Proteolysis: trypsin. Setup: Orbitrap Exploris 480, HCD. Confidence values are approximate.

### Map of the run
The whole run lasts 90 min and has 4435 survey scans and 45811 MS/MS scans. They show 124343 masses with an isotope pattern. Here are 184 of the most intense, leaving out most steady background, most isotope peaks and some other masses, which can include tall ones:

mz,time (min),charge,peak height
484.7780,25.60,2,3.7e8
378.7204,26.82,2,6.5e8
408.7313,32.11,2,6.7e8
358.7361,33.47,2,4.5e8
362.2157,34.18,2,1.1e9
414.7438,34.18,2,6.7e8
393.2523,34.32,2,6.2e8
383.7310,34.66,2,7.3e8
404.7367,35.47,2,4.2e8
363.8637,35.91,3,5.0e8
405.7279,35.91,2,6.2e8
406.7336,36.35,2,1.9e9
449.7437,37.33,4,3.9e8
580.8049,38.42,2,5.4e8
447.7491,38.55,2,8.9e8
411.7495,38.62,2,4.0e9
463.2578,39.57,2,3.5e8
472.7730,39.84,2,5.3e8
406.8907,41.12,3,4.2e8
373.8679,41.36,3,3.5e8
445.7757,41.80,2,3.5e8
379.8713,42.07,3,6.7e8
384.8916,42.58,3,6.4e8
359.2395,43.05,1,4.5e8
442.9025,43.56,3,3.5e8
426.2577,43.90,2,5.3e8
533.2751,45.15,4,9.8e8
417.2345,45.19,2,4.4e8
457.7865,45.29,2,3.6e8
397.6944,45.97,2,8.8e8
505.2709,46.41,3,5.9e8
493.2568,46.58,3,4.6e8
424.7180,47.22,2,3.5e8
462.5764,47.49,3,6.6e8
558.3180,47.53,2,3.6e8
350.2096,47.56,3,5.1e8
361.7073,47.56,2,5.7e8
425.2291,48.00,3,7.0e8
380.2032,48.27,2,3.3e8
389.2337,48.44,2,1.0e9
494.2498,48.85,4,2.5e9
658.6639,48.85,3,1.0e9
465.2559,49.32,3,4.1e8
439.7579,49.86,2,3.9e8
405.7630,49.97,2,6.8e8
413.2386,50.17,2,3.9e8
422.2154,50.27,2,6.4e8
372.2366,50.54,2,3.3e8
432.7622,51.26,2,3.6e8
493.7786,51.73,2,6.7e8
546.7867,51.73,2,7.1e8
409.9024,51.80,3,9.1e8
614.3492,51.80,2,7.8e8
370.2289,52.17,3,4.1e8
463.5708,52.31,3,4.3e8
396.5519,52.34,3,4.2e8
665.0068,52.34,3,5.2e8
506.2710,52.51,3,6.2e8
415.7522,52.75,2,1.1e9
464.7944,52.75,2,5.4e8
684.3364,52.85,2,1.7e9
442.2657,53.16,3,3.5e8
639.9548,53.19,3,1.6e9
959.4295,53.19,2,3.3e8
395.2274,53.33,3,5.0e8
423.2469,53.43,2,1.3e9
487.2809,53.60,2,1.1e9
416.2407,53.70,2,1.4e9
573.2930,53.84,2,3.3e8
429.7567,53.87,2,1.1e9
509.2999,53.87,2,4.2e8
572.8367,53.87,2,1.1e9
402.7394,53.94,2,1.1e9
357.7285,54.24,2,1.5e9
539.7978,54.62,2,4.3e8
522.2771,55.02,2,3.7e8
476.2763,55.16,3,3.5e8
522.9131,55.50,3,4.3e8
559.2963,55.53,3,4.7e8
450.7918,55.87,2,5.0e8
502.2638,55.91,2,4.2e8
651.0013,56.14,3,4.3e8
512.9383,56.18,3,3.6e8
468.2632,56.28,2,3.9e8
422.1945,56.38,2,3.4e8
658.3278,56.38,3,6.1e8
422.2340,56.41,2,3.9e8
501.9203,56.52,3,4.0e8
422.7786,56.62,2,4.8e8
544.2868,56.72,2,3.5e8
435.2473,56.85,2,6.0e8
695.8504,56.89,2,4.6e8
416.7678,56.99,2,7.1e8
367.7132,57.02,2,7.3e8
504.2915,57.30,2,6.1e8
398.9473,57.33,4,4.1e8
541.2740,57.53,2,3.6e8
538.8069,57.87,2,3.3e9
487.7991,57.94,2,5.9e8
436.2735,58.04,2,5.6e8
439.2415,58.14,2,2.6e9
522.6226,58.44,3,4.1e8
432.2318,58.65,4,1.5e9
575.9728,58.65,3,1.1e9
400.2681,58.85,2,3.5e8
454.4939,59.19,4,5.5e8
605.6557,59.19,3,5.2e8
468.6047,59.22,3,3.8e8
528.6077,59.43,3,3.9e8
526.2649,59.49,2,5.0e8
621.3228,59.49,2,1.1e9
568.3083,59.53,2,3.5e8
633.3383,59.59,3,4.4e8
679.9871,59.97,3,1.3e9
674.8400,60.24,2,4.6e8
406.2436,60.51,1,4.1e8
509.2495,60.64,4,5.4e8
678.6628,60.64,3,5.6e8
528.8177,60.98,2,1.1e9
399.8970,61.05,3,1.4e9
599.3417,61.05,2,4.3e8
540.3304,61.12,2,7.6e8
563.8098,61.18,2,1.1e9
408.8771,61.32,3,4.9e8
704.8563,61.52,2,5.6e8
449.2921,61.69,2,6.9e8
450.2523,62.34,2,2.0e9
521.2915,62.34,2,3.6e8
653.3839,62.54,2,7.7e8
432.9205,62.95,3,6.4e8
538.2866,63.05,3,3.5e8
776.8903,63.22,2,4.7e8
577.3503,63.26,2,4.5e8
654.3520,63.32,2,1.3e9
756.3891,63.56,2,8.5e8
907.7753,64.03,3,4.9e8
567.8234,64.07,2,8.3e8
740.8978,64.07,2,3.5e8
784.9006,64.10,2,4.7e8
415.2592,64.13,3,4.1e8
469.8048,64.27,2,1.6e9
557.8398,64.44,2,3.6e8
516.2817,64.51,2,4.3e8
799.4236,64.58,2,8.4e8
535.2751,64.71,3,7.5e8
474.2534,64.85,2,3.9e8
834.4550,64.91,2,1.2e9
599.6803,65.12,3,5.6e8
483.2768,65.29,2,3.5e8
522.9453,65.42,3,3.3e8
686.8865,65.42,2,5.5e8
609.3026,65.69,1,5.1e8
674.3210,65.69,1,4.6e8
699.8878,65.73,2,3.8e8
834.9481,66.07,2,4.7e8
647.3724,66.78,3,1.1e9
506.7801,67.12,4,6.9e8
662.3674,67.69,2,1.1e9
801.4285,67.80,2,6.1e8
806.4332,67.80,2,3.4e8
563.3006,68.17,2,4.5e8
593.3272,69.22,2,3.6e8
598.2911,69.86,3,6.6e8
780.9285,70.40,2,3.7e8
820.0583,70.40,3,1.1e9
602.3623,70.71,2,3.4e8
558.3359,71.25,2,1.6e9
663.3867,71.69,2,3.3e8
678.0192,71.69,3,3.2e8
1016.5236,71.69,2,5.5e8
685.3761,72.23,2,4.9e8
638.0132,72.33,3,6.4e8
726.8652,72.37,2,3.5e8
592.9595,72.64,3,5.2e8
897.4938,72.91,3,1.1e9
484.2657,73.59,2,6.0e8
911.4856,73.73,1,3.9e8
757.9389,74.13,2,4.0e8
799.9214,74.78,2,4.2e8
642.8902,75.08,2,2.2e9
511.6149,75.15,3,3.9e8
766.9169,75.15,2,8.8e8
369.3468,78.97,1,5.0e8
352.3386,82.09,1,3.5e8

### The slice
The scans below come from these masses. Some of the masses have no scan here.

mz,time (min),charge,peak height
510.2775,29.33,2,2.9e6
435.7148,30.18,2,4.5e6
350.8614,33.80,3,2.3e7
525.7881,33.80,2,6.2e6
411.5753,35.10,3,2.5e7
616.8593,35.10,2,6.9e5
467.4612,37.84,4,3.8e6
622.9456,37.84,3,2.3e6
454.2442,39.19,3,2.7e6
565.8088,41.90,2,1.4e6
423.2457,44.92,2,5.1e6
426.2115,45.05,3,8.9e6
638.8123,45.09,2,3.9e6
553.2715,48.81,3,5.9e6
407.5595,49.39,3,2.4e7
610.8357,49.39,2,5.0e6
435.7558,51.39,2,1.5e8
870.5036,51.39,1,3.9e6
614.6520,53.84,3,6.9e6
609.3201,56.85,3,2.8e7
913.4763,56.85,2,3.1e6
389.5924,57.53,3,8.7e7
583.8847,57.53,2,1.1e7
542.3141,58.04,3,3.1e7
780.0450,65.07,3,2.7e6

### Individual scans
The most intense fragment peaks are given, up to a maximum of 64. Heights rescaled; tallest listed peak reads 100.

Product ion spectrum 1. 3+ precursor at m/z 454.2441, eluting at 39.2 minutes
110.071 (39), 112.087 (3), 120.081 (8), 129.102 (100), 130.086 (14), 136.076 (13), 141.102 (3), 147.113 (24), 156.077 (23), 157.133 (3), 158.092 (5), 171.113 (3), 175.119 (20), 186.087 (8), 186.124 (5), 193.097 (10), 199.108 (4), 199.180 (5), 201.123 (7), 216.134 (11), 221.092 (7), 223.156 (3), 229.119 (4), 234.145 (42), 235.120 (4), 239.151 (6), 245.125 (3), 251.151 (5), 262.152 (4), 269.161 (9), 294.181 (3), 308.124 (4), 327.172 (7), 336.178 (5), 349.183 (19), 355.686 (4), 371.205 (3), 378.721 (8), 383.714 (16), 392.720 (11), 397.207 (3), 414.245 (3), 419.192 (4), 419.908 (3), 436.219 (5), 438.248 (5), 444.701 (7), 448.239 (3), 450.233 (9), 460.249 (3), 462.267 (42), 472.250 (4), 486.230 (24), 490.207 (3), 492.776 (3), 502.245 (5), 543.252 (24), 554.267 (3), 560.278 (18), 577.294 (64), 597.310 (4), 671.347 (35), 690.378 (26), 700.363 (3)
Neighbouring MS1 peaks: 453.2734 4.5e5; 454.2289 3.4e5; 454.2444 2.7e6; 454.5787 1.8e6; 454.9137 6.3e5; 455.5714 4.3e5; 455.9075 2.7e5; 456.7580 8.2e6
Fragment matches:
112.087	imm. R-NH3
120.081	b2-NH3++
158.092	y1-NH3
175.119	y1
186.124	internal GK
201.123	internal LS
229.119	internal LD
239.151	b2-NH3
245.125	y2-NH3
262.152	y2
327.172	b6-H2O++
336.178	b6++
349.183	y3
371.205	b3
383.714	b7-H2O++
392.720	b7++
438.248	y8++
448.239	p-H2O+++
450.233	b8++
462.267	y4
486.230	b4
543.252	b5
577.294	y5
671.347	b6
690.378	y6
Proposed peptide: VRDDGKLDLSSR
Probability: 99%

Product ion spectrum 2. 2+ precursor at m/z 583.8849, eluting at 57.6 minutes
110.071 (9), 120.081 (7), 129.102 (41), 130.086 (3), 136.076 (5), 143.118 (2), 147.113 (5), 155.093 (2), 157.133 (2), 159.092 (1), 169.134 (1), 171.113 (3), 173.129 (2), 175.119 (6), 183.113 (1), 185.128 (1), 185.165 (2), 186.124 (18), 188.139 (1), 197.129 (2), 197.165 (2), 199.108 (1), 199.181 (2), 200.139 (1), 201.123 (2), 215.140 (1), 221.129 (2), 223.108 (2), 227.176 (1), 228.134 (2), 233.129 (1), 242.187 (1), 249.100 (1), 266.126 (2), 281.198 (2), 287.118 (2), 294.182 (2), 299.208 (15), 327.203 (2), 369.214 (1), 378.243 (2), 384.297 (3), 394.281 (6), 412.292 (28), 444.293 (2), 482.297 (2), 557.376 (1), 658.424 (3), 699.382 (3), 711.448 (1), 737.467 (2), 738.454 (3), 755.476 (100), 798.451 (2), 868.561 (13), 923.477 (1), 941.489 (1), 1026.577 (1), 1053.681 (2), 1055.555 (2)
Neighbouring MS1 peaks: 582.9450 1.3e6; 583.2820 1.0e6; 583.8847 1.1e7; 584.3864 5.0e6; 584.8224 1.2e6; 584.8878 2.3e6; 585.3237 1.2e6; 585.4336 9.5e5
Fragment matches:
143.118	a2
171.113	b2
175.119	y1
186.124	internal GK
197.129	internal TL-H2O
199.108	internal PT
215.140	internal TL
242.187	internal KI
281.198	b3-H2O
299.208	b3
369.214	internal PTLG
378.243	y7++
384.297	a4
394.281	b4-H2O
412.292	b4
444.293	y4
482.297	internal PTLGI
557.376	y5
658.424	y6
737.467	y7-H2O
738.454	y7-NH3
755.476	y7
868.561	y8
1053.681	y10
Proposed peptide: IGKIPTLGIVR
Probability: 99%

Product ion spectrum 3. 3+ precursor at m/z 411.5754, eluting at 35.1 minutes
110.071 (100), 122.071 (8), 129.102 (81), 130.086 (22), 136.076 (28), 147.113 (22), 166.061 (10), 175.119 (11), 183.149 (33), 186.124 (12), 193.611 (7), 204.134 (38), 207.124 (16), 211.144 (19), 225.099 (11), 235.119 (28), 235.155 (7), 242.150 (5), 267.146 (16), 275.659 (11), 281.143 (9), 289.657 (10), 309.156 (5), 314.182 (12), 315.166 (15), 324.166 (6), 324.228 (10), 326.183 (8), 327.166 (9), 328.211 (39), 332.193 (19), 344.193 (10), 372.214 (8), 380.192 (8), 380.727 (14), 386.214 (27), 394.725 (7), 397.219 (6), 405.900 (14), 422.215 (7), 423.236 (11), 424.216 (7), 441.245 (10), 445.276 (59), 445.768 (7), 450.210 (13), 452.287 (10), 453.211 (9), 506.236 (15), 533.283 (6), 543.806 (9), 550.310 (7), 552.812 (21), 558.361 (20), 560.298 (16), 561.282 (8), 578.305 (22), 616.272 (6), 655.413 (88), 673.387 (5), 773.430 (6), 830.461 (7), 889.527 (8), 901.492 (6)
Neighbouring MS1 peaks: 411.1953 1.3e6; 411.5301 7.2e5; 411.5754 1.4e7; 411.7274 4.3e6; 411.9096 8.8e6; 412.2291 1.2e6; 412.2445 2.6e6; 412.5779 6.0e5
Fragment matches:
110.071	imm. H
129.102	y1-H2O
130.086	y1-NH3
147.113	y1
183.149	internal PI-CO
186.124	b2
204.134	y2
207.124	internal PH-CO
211.144	internal PI
235.119	internal PH
242.150	internal LQ
281.143	b6-NH3++
289.657	b6++
314.182	y3-H2O
315.166	y3-NH3
324.228	internal PIL
326.183	b4-H2O
327.166	b4-NH3
328.211	y6++
332.193	y3
344.193	b4
386.214	b8-NH3++
394.725	b8++
405.900	p-NH3+++
423.236	b5-H2O
424.216	b5-NH3
441.245	b5
445.276	y4
452.287	internal PILQ
543.806	b11++
550.310	a6
552.812	y11++
558.361	y5
560.298	b6-H2O
561.282	b6-NH3
578.305	b6
655.413	y6
889.527	y8
Proposed peptide: KGGTPHPILQGK
Probability: 99%

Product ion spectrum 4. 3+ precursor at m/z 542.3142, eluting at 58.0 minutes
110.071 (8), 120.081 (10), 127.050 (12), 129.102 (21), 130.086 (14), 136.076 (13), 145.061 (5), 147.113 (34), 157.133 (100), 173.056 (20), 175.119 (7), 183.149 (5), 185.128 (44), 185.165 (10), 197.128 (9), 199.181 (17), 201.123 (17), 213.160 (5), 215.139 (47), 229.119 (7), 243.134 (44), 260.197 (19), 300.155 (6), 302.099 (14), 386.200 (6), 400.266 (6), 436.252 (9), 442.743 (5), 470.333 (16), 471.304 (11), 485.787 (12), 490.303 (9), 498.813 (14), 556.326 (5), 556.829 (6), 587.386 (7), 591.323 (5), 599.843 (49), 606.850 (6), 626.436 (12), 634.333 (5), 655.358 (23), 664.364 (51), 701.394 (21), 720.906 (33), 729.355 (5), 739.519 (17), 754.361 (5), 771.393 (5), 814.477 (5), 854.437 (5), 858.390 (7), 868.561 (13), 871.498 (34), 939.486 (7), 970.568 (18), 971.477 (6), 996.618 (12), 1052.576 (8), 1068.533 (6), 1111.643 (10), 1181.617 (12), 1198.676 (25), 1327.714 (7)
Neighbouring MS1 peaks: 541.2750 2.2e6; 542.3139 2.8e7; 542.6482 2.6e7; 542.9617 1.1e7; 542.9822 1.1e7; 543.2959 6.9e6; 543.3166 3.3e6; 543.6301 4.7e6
Fragment matches:
129.102	y1-H2O
130.086	y1-NH3
147.113	y1
157.133	a2
185.128	b2
215.139	internal IE-CO
243.134	internal IE
260.197	y2
470.333	y4
490.303	y8-NH3++
498.813	y8++
556.326	y9++
556.829	y9++ 13C
591.323	y10-NH3++
599.843	y10++
626.436	y5
655.358	y11-H2O++
664.364	y11++
720.906	y12++
739.519	y6
868.561	y7
996.618	y8
1111.643	y9
1198.676	y10
1327.714	y11
Proposed peptide: ALIESDQELRPILK
Probability: 99%

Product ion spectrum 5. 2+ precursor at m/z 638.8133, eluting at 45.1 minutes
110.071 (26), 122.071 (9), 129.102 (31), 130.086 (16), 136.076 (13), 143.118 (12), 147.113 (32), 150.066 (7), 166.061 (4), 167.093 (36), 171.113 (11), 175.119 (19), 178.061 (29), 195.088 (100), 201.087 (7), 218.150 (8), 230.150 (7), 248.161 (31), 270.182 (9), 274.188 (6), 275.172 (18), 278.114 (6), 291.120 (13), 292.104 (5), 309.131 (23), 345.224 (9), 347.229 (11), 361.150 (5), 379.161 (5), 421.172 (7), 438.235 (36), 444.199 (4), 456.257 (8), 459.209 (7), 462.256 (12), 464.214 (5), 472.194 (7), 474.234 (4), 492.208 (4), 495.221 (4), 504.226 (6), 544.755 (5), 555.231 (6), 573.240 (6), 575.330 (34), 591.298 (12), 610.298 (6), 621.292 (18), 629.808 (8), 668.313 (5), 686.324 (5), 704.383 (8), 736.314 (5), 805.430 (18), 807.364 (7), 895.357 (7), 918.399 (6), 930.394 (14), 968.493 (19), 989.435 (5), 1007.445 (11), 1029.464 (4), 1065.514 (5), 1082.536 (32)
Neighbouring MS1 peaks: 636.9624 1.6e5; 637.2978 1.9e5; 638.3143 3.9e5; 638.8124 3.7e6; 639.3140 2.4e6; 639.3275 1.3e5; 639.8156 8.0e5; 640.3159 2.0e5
Fragment matches:
110.071	imm. H
129.102	y1-H2O
130.086	y1-NH3
136.076	imm. Y
147.113	y1
167.093	a2
195.088	b2
230.150	y2-H2O
248.161	y2
278.114	internal NY
291.120	b3-H2O
292.104	b3-NH3
309.131	b3
347.229	y3
361.150	internal NYT-H2O
379.161	internal NYT
444.199	a4
459.209	internal TIED
462.256	y4
472.194	b4
555.231	b5-H2O
573.240	b5
591.298	y5
610.298	y10++
629.808	p-H2O++
668.313	b6-H2O
686.324	b6
704.383	y6
805.430	y7
930.394	b8
968.493	y8
1029.464	b9
1065.514	y9-NH3
1082.536	y9
Proposed peptide: GHNYTIEDVTK
Probability: 99%

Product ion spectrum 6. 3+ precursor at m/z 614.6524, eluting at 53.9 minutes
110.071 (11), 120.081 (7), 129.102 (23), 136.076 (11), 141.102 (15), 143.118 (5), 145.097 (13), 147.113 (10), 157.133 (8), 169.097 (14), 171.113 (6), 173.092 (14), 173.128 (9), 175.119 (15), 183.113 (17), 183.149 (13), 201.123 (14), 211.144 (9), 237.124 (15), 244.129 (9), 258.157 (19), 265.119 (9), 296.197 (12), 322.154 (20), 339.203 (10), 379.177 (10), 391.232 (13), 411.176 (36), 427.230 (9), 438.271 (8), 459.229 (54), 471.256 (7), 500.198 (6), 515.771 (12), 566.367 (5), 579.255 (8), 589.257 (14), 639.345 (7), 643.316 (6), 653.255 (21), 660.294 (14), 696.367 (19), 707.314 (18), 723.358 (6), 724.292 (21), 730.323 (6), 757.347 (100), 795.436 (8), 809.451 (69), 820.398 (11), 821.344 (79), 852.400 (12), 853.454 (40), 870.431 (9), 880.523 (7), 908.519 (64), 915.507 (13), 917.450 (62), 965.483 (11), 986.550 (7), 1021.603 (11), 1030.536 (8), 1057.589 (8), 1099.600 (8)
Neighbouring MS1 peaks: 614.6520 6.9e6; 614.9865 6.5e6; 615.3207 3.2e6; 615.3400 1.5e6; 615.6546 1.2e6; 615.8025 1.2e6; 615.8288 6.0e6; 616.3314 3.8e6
Fragment matches:
143.118	a2
171.113	b2
175.119	y1
258.157	y2-CH4SO
322.154	y2
339.203	internal PAGL
379.177	y7-CH4SO++
411.176	y7++
438.271	internal PAGLV
471.256	b5
500.198	internal PASED
589.257	y5-CH4SO
639.345	b7
653.255	y5
660.294	y6-CH4SO
696.367	b8
724.292	y6
757.347	y7-CH4SO
809.451	b9
821.344	y7
870.431	y8-CH4SO
880.523	a10
908.519	b10
1021.603	b11
Proposed peptide: LGGDKPAGLVLPASEDM[Oxidation]R
Probability: 99%

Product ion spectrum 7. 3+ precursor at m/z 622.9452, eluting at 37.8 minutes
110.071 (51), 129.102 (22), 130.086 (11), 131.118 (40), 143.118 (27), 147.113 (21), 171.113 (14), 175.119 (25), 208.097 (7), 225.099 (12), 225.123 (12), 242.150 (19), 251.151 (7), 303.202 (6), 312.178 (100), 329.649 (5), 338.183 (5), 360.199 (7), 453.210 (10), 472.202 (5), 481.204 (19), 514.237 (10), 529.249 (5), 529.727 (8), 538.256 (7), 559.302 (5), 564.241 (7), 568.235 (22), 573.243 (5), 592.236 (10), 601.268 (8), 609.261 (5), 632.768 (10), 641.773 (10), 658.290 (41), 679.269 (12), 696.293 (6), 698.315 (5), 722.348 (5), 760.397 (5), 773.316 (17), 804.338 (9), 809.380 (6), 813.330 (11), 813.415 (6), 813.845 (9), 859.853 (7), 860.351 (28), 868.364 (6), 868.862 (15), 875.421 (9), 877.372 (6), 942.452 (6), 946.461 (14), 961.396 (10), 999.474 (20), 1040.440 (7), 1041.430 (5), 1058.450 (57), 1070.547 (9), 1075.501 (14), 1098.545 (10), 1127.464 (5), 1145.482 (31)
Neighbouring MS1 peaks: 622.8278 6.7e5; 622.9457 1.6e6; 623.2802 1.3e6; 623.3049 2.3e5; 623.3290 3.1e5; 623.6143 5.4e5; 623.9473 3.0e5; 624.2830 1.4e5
Fragment matches:
110.071	imm. H
175.119	y1
225.099	internal HS
225.123	b2-NH3
242.150	b2
251.151	internal LH
312.178	y2
329.649	y6++
338.183	internal LHS
453.210	internal DLHS
472.202	b4
481.204	y9++
514.237	y4
529.727	y10++
564.241	y11-H2O++
573.243	y11++
601.268	y5
632.768	y12-H2O++
641.773	y12++
658.290	y6
698.315	y13++
722.348	b6
773.316	y7
804.338	y15-H2O++
809.380	b7
860.351	y8
868.364	y16-H2O++
868.862	y16-NH3++
877.372	y16++
961.396	y9
1040.440	y10-H2O
1041.430	y10-NH3
1058.450	y10
1127.464	y11-H2O
1145.482	y11
Proposed peptide: LQDDLHSPTSDGSSDHR
Probability: 99%

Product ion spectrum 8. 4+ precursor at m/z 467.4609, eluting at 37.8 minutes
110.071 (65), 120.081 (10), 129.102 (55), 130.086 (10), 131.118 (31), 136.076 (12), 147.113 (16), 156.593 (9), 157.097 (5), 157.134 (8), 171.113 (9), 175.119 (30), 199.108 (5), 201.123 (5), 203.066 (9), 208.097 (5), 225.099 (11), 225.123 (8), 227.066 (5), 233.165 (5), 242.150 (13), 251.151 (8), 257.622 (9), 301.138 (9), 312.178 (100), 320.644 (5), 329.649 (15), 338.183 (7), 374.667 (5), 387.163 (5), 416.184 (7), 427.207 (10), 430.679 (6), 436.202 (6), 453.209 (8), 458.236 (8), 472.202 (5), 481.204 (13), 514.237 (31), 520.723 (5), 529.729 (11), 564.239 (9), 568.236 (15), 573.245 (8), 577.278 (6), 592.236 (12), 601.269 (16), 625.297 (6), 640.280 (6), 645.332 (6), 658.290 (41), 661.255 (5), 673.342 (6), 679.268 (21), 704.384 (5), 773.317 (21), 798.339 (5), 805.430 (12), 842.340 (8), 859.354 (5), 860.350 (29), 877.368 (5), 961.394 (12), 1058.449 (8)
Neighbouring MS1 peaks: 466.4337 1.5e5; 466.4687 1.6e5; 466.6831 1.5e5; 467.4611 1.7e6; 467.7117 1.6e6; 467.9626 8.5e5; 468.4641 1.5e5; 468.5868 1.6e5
Same neutral mass as scan 7, in a different charge state and at about the same time. Recurring here: that scan's y7, y8, y9, y9++, y10, y10++, y11++ and y16++.
Fragment matches:
110.071	imm. H
156.593	y2++
171.113	internal PT-CO
175.119	y1
199.108	internal PT
203.066	internal SD
225.099	internal HS
225.123	b2-NH3
242.150	b2
251.151	internal LH
257.622	y4++
301.138	y5++
312.178	y2
320.644	y6-H2O++
329.649	y6++
338.183	internal LHS
387.163	y7++
427.207	y3
430.679	y8++
453.209	internal DLHS
472.202	b4
481.204	y9++
514.237	y4
520.723	y10-H2O++
529.729	y10++
564.239	y11-H2O++
573.245	y11++
601.269	y5
640.280	y6-H2O
658.290	y6
773.317	y7
842.340	y8-H2O
860.350	y8
877.368	y16++
961.394	y9
1058.449	y10
Proposed peptide: LQDDLHSPTSDGSSDHR
Probability: 99%

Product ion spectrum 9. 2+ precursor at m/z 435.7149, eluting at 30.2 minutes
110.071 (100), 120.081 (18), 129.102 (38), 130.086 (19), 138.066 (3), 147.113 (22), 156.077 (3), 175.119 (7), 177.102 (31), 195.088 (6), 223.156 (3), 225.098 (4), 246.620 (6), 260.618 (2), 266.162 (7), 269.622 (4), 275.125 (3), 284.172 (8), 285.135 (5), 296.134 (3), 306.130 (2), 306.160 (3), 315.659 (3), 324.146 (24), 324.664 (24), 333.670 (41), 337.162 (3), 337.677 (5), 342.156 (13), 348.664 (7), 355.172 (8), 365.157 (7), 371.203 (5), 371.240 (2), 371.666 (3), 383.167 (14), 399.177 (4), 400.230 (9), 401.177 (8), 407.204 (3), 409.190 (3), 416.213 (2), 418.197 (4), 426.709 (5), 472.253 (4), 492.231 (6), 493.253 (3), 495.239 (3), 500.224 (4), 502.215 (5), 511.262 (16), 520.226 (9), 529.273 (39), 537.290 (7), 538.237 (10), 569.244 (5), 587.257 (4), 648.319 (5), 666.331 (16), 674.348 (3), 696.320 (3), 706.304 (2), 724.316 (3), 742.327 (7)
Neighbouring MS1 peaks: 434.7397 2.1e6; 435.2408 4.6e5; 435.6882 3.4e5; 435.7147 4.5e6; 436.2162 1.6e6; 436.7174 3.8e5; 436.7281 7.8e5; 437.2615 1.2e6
Fragment matches:
110.071	imm. H
120.081	imm. F
129.102	y1-H2O
130.086	y1-NH3
147.113	y1
177.102	a2
195.088	internal HG
225.098	internal SH
266.162	y2-H2O
284.172	y2
285.135	internal FH
296.134	internal HGT
324.146	b3-H2O
324.664	y6-H2O++
333.670	y6++
342.156	b3
371.203	y3
383.167	internal HGTS
399.177	b4
407.204	y7++
426.709	p-H2O++
472.253	y4
500.224	b5
511.262	y5-H2O
529.273	y5
569.244	b6-H2O
587.257	b6
648.319	y6-H2O
666.331	y6
696.320	a7
706.304	b7-H2O
724.316	b7
Proposed peptide: GFHGTSHK
Probability: 99%

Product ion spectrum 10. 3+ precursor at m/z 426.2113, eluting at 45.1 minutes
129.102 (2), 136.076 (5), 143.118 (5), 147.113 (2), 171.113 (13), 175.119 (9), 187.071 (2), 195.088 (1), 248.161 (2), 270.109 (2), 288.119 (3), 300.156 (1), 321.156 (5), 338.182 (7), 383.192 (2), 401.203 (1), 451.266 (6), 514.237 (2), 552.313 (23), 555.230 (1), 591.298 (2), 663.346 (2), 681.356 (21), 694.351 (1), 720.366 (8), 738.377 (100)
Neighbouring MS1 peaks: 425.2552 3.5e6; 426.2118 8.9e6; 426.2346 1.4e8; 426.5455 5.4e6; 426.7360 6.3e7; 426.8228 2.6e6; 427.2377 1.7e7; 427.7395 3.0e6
The same neutral mass as scan 5, in a different charge state and at about the same time. The peaks in common include that scan's b2, y1, y2 and y5.
Fragment matches:
129.102	y1-H2O
136.076	imm. Y
147.113	y1
195.088	b2
248.161	y2
555.230	b5-H2O
591.298	y5
Proposed peptide: GHNYTIEDVTK
Probability: 90%

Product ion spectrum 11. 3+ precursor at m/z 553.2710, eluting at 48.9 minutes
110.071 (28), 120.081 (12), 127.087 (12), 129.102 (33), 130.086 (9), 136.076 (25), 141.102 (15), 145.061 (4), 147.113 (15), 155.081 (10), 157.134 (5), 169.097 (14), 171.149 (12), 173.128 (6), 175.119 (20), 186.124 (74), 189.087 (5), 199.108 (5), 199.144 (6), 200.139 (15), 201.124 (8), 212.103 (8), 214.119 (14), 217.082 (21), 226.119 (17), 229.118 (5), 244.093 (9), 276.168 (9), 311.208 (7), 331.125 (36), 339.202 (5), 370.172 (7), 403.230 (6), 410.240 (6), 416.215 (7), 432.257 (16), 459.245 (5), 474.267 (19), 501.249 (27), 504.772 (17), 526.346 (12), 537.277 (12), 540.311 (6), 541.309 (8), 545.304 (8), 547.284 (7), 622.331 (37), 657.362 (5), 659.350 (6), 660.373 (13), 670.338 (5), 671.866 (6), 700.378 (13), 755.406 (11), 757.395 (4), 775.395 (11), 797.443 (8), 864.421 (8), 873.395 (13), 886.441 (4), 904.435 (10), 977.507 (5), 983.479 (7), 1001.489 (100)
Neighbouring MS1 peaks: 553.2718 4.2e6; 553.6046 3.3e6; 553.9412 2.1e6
Fragment matches:
129.102	y1-H2O
130.086	y1-NH3
147.113	y1
186.124	a2
214.119	b2
331.125	internal SEN
432.257	y3
501.249	y8++
547.284	y4
660.373	y5
775.395	y6
904.435	y7
983.479	y8-H2O
1001.489	y8
Proposed peptide: NVSENIPEDLDERK
Probability: 99%

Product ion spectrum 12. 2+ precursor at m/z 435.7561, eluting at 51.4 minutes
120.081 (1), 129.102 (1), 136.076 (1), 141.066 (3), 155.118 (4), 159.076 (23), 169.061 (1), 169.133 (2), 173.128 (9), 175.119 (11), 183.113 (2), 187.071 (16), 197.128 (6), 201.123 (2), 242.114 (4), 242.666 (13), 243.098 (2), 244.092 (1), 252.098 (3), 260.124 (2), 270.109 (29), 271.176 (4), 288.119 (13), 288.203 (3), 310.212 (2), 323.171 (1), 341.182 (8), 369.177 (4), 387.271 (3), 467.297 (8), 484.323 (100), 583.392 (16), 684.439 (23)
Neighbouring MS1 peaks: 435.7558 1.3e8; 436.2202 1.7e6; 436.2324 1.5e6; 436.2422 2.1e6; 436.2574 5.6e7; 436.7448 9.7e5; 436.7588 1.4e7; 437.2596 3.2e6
Fragment matches:
159.076	a2
169.061	b2-H2O
169.133	internal VP-CO
173.128	internal TV-CO
175.119	y1
183.113	internal TV-H2O
187.071	b2
197.128	internal VP
201.123	internal TV
242.666	y4++
260.124	a3
270.109	b3-H2O
271.176	y2-NH3
288.119	b3
288.203	y2
310.212	internal PVI
369.177	b4-H2O
387.271	y3
467.297	y4-NH3
484.323	y4
583.392	y5
684.439	y6
Proposed peptide: DATVPVIR
Probability: 99%

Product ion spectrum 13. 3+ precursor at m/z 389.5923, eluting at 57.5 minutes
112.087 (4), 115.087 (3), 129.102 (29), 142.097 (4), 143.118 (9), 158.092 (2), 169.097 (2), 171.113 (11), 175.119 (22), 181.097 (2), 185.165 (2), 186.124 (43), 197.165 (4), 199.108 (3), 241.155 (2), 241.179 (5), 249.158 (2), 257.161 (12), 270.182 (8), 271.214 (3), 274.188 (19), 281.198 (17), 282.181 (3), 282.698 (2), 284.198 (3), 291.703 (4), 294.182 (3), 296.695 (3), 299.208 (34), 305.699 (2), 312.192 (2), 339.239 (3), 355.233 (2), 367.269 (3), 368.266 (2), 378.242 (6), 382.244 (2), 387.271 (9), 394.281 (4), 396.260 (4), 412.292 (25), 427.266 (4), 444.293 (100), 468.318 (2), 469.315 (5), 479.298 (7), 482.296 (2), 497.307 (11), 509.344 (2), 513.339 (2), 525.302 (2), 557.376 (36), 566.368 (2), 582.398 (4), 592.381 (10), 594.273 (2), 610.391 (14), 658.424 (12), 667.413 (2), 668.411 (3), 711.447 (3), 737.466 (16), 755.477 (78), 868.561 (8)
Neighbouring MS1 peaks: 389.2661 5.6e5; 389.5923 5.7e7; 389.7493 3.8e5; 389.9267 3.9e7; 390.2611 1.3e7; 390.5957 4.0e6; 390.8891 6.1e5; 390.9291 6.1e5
The same neutral mass as scan 2, in a different charge state and at about the same time. The peaks in common include that scan's b4, y1, y4, y5, y6, y7, y7++ and y8.
Fragment matches:
112.087	imm. R-NH3
143.118	a2
158.092	y1-NH3
171.113	b2
175.119	y1
181.097	internal PT-H2O
186.124	internal GK
199.108	internal PT
257.161	y2-NH3
270.182	internal GIV
271.214	a3
274.188	y2
281.198	b3-H2O
282.181	b3-NH3
284.198	internal LGI
294.182	internal IPT-H2O
296.695	b6-H2O++
299.208	b3
305.699	b6++
312.192	internal IPT
339.239	internal KIP
378.242	y7++
387.271	y3
394.281	b4-H2O
396.260	internal GKIP
412.292	b4
427.266	y4-NH3
444.293	y4
482.296	internal PTLGI
509.344	b5
557.376	y5
582.398	a6
592.381	b6-H2O
610.391	b6
658.424	y6
737.466	y7-H2O
755.477	y7
868.561	y8
Proposed peptide: IGKIPTLGIVR
Probability: 99%

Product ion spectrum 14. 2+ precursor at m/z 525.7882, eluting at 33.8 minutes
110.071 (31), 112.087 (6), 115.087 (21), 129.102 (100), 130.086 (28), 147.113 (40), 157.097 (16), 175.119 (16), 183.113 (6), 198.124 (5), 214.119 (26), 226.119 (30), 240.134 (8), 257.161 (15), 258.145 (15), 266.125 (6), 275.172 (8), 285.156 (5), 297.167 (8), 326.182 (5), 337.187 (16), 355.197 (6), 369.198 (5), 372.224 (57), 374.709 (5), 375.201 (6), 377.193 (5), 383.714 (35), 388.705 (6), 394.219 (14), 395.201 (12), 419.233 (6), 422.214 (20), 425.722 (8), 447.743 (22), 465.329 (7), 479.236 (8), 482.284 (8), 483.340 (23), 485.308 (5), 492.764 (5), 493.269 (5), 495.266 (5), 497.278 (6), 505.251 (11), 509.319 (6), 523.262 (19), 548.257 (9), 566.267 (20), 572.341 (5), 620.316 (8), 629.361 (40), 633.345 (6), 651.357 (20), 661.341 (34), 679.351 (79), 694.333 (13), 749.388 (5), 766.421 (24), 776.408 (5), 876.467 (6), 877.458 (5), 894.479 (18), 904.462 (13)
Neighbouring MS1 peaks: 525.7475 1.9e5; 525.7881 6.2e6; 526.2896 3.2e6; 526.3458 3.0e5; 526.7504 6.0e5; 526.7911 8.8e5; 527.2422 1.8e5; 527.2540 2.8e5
Fragment matches:
110.071	imm. H
129.102	a2
130.086	y1-NH3
147.113	y1
157.097	b2
198.124	internal PQ-CO
214.119	b3
226.119	internal PQ
257.161	y2-H2O
258.145	y2-NH3
266.125	internal GAH
275.172	y2
285.156	b4
355.197	y3-NH3
372.224	y3
374.709	y7-H2O++
375.201	y7-NH3++
383.714	y7++
388.705	b9++
394.219	a5
395.201	internal HGSL
419.233	y8++
422.214	b5
447.743	y9++
479.236	b6
485.308	y4
497.278	y10++
548.257	b7-H2O
566.267	b7
572.341	y5
629.361	y6
651.357	a8
661.341	b8-H2O
679.351	b8
749.388	y7-NH3
766.421	y7
776.408	b9
876.467	y9-H2O
877.458	y9-NH3
894.479	y9
904.462	b10
Proposed peptide: GVGAHGSLPQK
Probability: 99%

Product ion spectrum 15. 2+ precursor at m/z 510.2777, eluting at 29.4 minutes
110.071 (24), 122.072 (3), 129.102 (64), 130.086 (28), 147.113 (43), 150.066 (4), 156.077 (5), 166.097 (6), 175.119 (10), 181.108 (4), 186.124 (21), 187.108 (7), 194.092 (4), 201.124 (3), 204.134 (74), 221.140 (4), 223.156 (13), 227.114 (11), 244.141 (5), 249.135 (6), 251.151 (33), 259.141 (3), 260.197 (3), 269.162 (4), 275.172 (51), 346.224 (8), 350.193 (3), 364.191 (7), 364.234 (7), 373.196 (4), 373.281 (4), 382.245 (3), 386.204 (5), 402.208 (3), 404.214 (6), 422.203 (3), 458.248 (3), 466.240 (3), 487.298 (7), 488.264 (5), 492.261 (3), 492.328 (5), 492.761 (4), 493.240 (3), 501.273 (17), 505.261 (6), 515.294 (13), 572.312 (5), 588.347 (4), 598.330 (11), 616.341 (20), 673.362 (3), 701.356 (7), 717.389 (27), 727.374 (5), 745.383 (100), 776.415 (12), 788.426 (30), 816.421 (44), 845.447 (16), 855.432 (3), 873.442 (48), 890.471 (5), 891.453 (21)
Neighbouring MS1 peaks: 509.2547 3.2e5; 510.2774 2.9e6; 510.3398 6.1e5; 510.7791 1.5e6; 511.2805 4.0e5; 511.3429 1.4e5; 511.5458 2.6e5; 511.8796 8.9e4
Fragment matches:
129.102	y1-H2O
130.086	y1-NH3
147.113	y1
186.124	y2-H2O
187.108	y2-NH3
204.134	y2
227.114	b2-NH3
244.141	b2
275.172	y3
364.191	b7-H2O++
373.196	b7++
386.204	y4-H2O
402.208	b4
404.214	y4
458.248	y9-NH3++
487.298	a5
501.273	p-H2O++
505.261	y5
515.294	b5
588.347	a6
598.330	b6-H2O
616.341	b6
717.389	a7
727.374	b7-H2O
745.383	b7
776.415	y8
788.426	a8
816.421	b8
845.447	a9
855.432	b9-H2O
873.442	b9
Proposed peptide: SRGTLTEAGK
Probability: 99%

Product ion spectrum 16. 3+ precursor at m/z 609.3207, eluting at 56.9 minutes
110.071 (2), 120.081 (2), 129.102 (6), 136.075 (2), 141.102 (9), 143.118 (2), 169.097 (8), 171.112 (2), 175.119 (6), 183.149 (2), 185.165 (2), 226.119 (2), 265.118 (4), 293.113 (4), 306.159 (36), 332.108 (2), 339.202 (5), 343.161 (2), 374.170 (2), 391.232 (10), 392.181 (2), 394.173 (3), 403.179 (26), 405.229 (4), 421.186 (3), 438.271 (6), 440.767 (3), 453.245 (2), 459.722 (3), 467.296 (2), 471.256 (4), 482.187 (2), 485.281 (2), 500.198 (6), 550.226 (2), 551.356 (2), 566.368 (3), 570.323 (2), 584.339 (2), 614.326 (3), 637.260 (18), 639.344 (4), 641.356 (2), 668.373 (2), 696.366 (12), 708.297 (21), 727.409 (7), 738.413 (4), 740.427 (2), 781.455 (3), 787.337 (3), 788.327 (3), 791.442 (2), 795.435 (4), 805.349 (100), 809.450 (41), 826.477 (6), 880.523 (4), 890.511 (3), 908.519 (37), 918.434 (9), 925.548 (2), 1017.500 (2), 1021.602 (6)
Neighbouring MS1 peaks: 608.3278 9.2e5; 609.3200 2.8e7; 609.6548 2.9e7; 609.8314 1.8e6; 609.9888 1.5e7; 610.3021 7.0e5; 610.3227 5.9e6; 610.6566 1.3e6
Against scan 6, the neutral mass is about 16.00 Da lighter. The peaks in common include scan 6's b2, b5, b7, b8, b9, b10, b11 and y1. Moved by the same mass, divided by the ion's charge: that scan's y2 to 306.159, y5 to 637.260, y6 to 708.297, y7 to 805.349, y7++ to 403.179.
Fragment matches:
141.102	internal PA-CO
143.118	a2
169.097	internal PA
171.112	b2
175.119	y1
226.119	internal PAG
306.159	y2
332.108	internal SED
339.202	internal PAGL
343.161	b4
394.173	y7-H2O++
403.179	y7++
405.229	b9++
421.186	y3
438.271	internal PAGLV
453.245	b5-H2O
459.722	y8++
471.256	b5
500.198	internal PASED
550.226	y4
551.356	internal PAGLVL
637.260	y5
639.344	b7
668.373	a8
696.366	b8
708.297	y6
781.455	a9
787.337	y7-H2O
788.327	y7-NH3
791.442	b9-H2O
805.349	y7
809.450	b9
880.523	a10
890.511	b10-H2O
908.519	b10
918.434	y8
1017.500	y9
1021.602	b11
Proposed peptide: LGGDKPAGLVLPASEDMR
Probability: 99%

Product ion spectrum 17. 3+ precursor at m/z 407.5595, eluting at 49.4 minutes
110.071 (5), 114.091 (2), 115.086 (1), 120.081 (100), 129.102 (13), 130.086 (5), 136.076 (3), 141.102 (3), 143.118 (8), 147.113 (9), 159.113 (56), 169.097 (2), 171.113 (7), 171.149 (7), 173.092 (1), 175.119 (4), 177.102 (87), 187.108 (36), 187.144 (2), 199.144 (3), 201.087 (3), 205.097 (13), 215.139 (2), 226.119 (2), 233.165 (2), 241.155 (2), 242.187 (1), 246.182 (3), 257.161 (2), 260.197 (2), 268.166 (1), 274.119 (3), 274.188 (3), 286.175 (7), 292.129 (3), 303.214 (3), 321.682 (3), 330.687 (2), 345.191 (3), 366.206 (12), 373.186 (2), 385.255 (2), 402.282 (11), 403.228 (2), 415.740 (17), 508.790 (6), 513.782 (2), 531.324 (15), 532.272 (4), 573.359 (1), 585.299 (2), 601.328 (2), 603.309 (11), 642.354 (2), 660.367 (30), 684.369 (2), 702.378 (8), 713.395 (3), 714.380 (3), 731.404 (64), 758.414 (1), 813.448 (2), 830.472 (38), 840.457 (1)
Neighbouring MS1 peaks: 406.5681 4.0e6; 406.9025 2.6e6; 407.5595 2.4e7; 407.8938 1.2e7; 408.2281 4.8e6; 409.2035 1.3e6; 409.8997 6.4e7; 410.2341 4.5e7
Fragment matches:
120.081	imm. F
129.102	y1-H2O
130.086	y1-NH3
143.118	internal VA-CO
147.113	y1
159.113	internal SV-CO
169.097	internal SV-H2O
171.113	internal VA
171.149	internal VV-CO
173.092	internal AE-CO
177.102	a2
187.108	internal SV
199.144	internal VV
201.087	internal AE
205.097	b2
257.161	y4-H2O++
268.166	internal SVV-H2O
274.119	b3-H2O
286.175	internal SVV
292.129	b3
303.214	y2
321.682	y5-H2O++
330.687	y5++
366.206	y6++
373.186	b4-H2O
385.255	y3-NH3
402.282	y3
415.740	y7++
508.790	y9++
531.324	y4
642.354	y5-H2O
660.367	y5
713.395	y6-H2O
714.380	y6-NH3
731.404	y6
813.448	y7-NH3
830.472	y7
Proposed peptide: GFSVVAEEVRK
Probability: 99%

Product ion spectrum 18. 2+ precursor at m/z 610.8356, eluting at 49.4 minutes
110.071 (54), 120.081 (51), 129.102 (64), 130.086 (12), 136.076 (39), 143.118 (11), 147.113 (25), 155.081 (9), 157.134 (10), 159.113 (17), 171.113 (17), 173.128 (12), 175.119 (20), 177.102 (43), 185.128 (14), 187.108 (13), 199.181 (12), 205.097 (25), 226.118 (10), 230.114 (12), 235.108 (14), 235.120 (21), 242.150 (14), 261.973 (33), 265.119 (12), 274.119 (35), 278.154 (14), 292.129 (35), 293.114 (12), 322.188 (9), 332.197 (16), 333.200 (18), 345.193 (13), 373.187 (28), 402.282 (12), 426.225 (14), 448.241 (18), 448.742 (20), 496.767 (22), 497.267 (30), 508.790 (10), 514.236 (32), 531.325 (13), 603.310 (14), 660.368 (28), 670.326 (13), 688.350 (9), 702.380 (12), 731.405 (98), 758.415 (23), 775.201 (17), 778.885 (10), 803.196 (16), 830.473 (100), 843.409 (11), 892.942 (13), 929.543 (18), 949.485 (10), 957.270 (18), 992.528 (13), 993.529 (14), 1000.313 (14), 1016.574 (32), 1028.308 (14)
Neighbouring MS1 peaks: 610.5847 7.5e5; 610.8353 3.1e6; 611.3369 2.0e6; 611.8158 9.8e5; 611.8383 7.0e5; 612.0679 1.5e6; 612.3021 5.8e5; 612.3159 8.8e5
The same neutral mass as scan 17, in a different charge state and at about the same time. Recurring here: that scan's b3, y1, y3, y4, y5, y6, y7 and y9++.
Fragment matches:
120.081	imm. F
129.102	y1-H2O
130.086	y1-NH3
143.118	internal VA-CO
147.113	y1
159.113	internal SV-CO
171.113	internal VA
177.102	a2
187.108	internal SV
205.097	b2
235.108	internal FS
274.119	b3-H2O
292.129	b3
373.187	b4-H2O
402.282	y3
508.790	y9++
531.325	y4
660.368	y5
731.405	y6
830.473	y7
929.543	y8
1016.574	y9
Proposed peptide: GFSVVAEEVRK
Probability: 99%

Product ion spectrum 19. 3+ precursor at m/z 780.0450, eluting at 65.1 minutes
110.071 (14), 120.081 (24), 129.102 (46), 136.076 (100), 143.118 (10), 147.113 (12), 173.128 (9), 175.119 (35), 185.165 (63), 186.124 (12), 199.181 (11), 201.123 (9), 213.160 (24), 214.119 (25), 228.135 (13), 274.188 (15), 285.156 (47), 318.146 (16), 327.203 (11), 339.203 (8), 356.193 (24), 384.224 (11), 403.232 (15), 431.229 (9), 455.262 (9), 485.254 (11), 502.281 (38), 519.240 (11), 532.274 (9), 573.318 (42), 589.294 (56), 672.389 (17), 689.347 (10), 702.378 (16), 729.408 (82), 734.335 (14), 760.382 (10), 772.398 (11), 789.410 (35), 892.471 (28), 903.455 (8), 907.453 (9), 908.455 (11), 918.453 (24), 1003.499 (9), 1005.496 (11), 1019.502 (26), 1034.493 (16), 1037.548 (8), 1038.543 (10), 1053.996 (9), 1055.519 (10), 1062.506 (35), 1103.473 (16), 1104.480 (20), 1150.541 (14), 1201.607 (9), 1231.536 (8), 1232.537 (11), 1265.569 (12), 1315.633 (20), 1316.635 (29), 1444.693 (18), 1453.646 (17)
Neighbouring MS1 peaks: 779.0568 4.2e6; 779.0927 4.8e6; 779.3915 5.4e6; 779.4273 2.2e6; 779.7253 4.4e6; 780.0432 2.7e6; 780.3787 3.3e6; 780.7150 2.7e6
Fragment matches:
136.076	imm. Y
175.119	y1
186.124	a2
214.119	b2
274.188	y2
285.156	b3
318.146	internal PGY
339.203	internal AVAP
356.193	internal NAVA
384.224	b4
403.232	y3
431.229	internal PGYI
455.262	b5
532.274	y4
589.294	y5
702.378	y6
772.398	b8
789.410	y7
918.453	y8
1019.502	y9
1053.996	y20-H2O++
1150.541	y10
1265.569	y11
1453.646	y13
Proposed peptide: VNAVAPGYISTDMTESLGEEVR
Probability: 99%
Probably co-isolated: VINYLRDYYDQYGVAPMVR, 3+, precursor 779.06. Ions: b2 213.160, b3 327.203, y4 502.281, y5 573.318, y6 672.389, y7 729.408, y8 892.471, b8 1037.548, b10 1315.633

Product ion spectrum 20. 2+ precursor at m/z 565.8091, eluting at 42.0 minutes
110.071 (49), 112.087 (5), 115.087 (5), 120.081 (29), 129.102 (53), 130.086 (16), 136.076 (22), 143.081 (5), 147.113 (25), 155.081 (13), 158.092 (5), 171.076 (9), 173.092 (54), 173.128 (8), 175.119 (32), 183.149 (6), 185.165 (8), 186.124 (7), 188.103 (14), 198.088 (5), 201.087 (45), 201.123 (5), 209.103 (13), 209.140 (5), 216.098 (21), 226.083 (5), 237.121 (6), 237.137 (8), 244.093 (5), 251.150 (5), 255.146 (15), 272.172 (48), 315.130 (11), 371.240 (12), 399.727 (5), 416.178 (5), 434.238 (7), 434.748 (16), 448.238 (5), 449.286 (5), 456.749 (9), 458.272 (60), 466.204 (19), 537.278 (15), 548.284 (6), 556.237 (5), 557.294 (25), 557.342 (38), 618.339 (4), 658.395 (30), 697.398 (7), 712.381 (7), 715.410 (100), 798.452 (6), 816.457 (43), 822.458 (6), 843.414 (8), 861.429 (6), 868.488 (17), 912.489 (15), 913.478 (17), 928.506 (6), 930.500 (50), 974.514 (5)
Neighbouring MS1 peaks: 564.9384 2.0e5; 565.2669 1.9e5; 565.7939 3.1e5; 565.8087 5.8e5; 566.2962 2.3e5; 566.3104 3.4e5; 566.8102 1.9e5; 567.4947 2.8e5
Fragment matches:
112.087	imm. R-NH3
158.092	y1-NH3
175.119	y1
557.294	p-NH3++
618.339	y6
712.381	b7
843.414	b8
861.429	y8
974.514	y9
Proposed peptide: RINEGAAMIR
Probability: 90%
Probably co-isolated: AENTGTVSVPR, 2+, precursor 565.79. Ions: b2 201.087, y2 272.172, b3 315.130, y3 371.240, b4 416.178, y4 458.272, y5 557.342, y7 715.410, y8 816.457, y9 930.500

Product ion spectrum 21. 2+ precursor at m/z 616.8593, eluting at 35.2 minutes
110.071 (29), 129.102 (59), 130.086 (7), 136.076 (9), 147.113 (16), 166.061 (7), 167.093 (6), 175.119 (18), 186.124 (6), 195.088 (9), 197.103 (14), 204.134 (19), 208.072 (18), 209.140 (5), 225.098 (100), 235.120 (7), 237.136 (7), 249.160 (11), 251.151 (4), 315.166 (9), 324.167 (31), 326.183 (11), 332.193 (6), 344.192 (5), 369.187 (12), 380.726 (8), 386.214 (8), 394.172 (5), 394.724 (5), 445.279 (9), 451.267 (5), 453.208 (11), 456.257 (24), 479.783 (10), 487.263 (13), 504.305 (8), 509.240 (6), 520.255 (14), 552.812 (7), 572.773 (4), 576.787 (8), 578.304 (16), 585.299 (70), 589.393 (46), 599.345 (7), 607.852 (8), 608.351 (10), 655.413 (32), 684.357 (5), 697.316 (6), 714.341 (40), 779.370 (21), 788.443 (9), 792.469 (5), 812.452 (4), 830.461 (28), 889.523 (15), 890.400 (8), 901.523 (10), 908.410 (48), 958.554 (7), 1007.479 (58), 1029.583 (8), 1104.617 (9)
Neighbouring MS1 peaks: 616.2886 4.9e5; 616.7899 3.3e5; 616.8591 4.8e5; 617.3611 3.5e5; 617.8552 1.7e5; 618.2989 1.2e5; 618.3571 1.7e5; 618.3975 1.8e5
The same neutral mass as scan 3, in a different charge state and at about the same time. Recurring here: that scan's b8++, y1, y2, y3, y4, y6, y8 and y11++.
Fragment matches:
110.071	imm. H
129.102	y1-H2O
130.086	y1-NH3
147.113	y1
186.124	b2
204.134	y2
315.166	y3-NH3
326.183	b4-H2O
332.193	y3
344.192	b4
386.214	b8-NH3++
394.724	b8++
445.279	y4
451.267	b9++
552.812	y11++
578.304	b6
607.852	p-H2O++
608.351	p-NH3++
655.413	y6
788.443	b8
792.469	y7
889.523	y8
901.523	b9
1029.583	b10
1104.617	y11
Proposed peptide: KGGTPHPILQGK
Probability: 99%

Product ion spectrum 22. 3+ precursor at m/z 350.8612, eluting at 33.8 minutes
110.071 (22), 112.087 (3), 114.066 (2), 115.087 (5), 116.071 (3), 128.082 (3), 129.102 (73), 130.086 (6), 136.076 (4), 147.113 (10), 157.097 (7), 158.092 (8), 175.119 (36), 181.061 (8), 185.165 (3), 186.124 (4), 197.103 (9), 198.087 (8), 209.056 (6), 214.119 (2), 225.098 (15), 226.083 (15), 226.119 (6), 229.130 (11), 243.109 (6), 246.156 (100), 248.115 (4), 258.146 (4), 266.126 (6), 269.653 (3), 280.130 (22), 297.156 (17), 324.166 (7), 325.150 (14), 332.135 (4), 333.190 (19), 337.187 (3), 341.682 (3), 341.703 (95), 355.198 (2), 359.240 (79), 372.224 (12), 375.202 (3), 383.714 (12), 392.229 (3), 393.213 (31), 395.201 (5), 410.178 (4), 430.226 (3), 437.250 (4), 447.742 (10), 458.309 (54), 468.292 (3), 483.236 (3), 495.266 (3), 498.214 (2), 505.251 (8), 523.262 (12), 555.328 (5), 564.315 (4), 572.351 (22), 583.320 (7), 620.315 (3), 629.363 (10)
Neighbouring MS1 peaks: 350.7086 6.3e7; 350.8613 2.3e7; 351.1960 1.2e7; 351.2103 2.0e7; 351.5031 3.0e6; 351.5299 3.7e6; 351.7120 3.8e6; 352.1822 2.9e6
Same neutral mass as scan 14, in a different charge state and at about the same time. Recurring here: that scan's b2, b3, y1, y3, y6, y7++ and y9++.
Fragment matches:
110.071	imm. H
129.102	a2
130.086	y1-NH3
147.113	y1
157.097	b2
186.124	a3
214.119	b3
258.146	y2-NH3
266.126	internal GAH
355.198	y3-NH3
372.224	y3
375.202	y7-NH3++
383.714	y7++
395.201	internal HGSL
447.742	y9++
629.363	y6
Proposed peptide: GVGAHGSLPQK
Probability: 99%

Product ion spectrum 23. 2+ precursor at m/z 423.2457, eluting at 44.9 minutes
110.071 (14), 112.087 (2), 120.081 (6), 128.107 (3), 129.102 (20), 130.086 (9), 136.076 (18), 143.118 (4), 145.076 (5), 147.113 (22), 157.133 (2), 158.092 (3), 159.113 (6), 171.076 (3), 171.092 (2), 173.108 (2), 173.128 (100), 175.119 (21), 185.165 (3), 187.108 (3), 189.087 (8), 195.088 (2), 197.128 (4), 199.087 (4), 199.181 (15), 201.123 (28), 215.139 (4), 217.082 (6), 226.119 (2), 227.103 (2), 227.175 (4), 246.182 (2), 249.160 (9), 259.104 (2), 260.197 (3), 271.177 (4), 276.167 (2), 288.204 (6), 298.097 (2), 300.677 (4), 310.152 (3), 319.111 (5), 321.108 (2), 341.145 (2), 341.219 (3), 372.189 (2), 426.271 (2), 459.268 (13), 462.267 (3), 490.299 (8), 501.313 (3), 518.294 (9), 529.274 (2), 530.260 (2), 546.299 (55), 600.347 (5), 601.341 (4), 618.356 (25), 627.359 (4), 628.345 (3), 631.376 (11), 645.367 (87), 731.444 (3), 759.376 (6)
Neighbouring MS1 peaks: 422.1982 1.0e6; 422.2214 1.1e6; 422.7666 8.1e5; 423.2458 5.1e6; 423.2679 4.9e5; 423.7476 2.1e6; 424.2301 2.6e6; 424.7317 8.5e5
Fragment matches:
112.087	imm. R-NH3
158.092	y1-NH3
159.113	internal VS-CO
173.128	a2
175.119	y1
187.108	internal VS
201.123	b2
259.104	internal SGN
271.177	y2-NH3
288.204	y2
372.189	internal SGNL
459.268	y4
529.274	y5-NH3
546.299	y5
627.359	y6-H2O
628.345	y6-NH3
645.367	y6
Proposed peptide: SIVSGNLR
Probability: 99%

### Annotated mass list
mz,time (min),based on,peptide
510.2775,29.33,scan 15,SRGTLTEAGK
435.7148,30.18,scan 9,GFHGTSHK
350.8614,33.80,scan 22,GVGAHGSLPQK
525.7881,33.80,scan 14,GVGAHGSLPQK
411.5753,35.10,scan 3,KGGTPHPILQGK
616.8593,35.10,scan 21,KGGTPHPILQGK
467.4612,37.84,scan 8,LQDDLHSPTSDGSSDHR
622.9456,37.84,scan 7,LQDDLHSPTSDGSSDHR
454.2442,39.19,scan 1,VRDDGKLDLSSR
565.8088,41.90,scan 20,RINEGAAMIR
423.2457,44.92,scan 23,SIVSGNLR
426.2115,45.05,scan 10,GHNYTIEDVTK
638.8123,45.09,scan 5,GHNYTIEDVTK
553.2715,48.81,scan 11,NVSENIPEDLDERK
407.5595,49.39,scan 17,GFSVVAEEVRK
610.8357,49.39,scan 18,GFSVVAEEVRK
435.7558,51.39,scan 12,DATVPVIR
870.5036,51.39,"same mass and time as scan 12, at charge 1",DATVPVIR
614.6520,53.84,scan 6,LGGDKPAGLVLPASEDM[Oxidation]R
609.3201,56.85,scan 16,LGGDKPAGLVLPASEDMR
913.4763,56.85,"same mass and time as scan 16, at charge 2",LGGDKPAGLVLPASEDMR
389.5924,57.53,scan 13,IGKIPTLGIVR
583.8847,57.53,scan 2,IGKIPTLGIVR
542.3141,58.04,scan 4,ALIESDQELRPILK
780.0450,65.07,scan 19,VNAVAPGYISTDMTESLGEEVR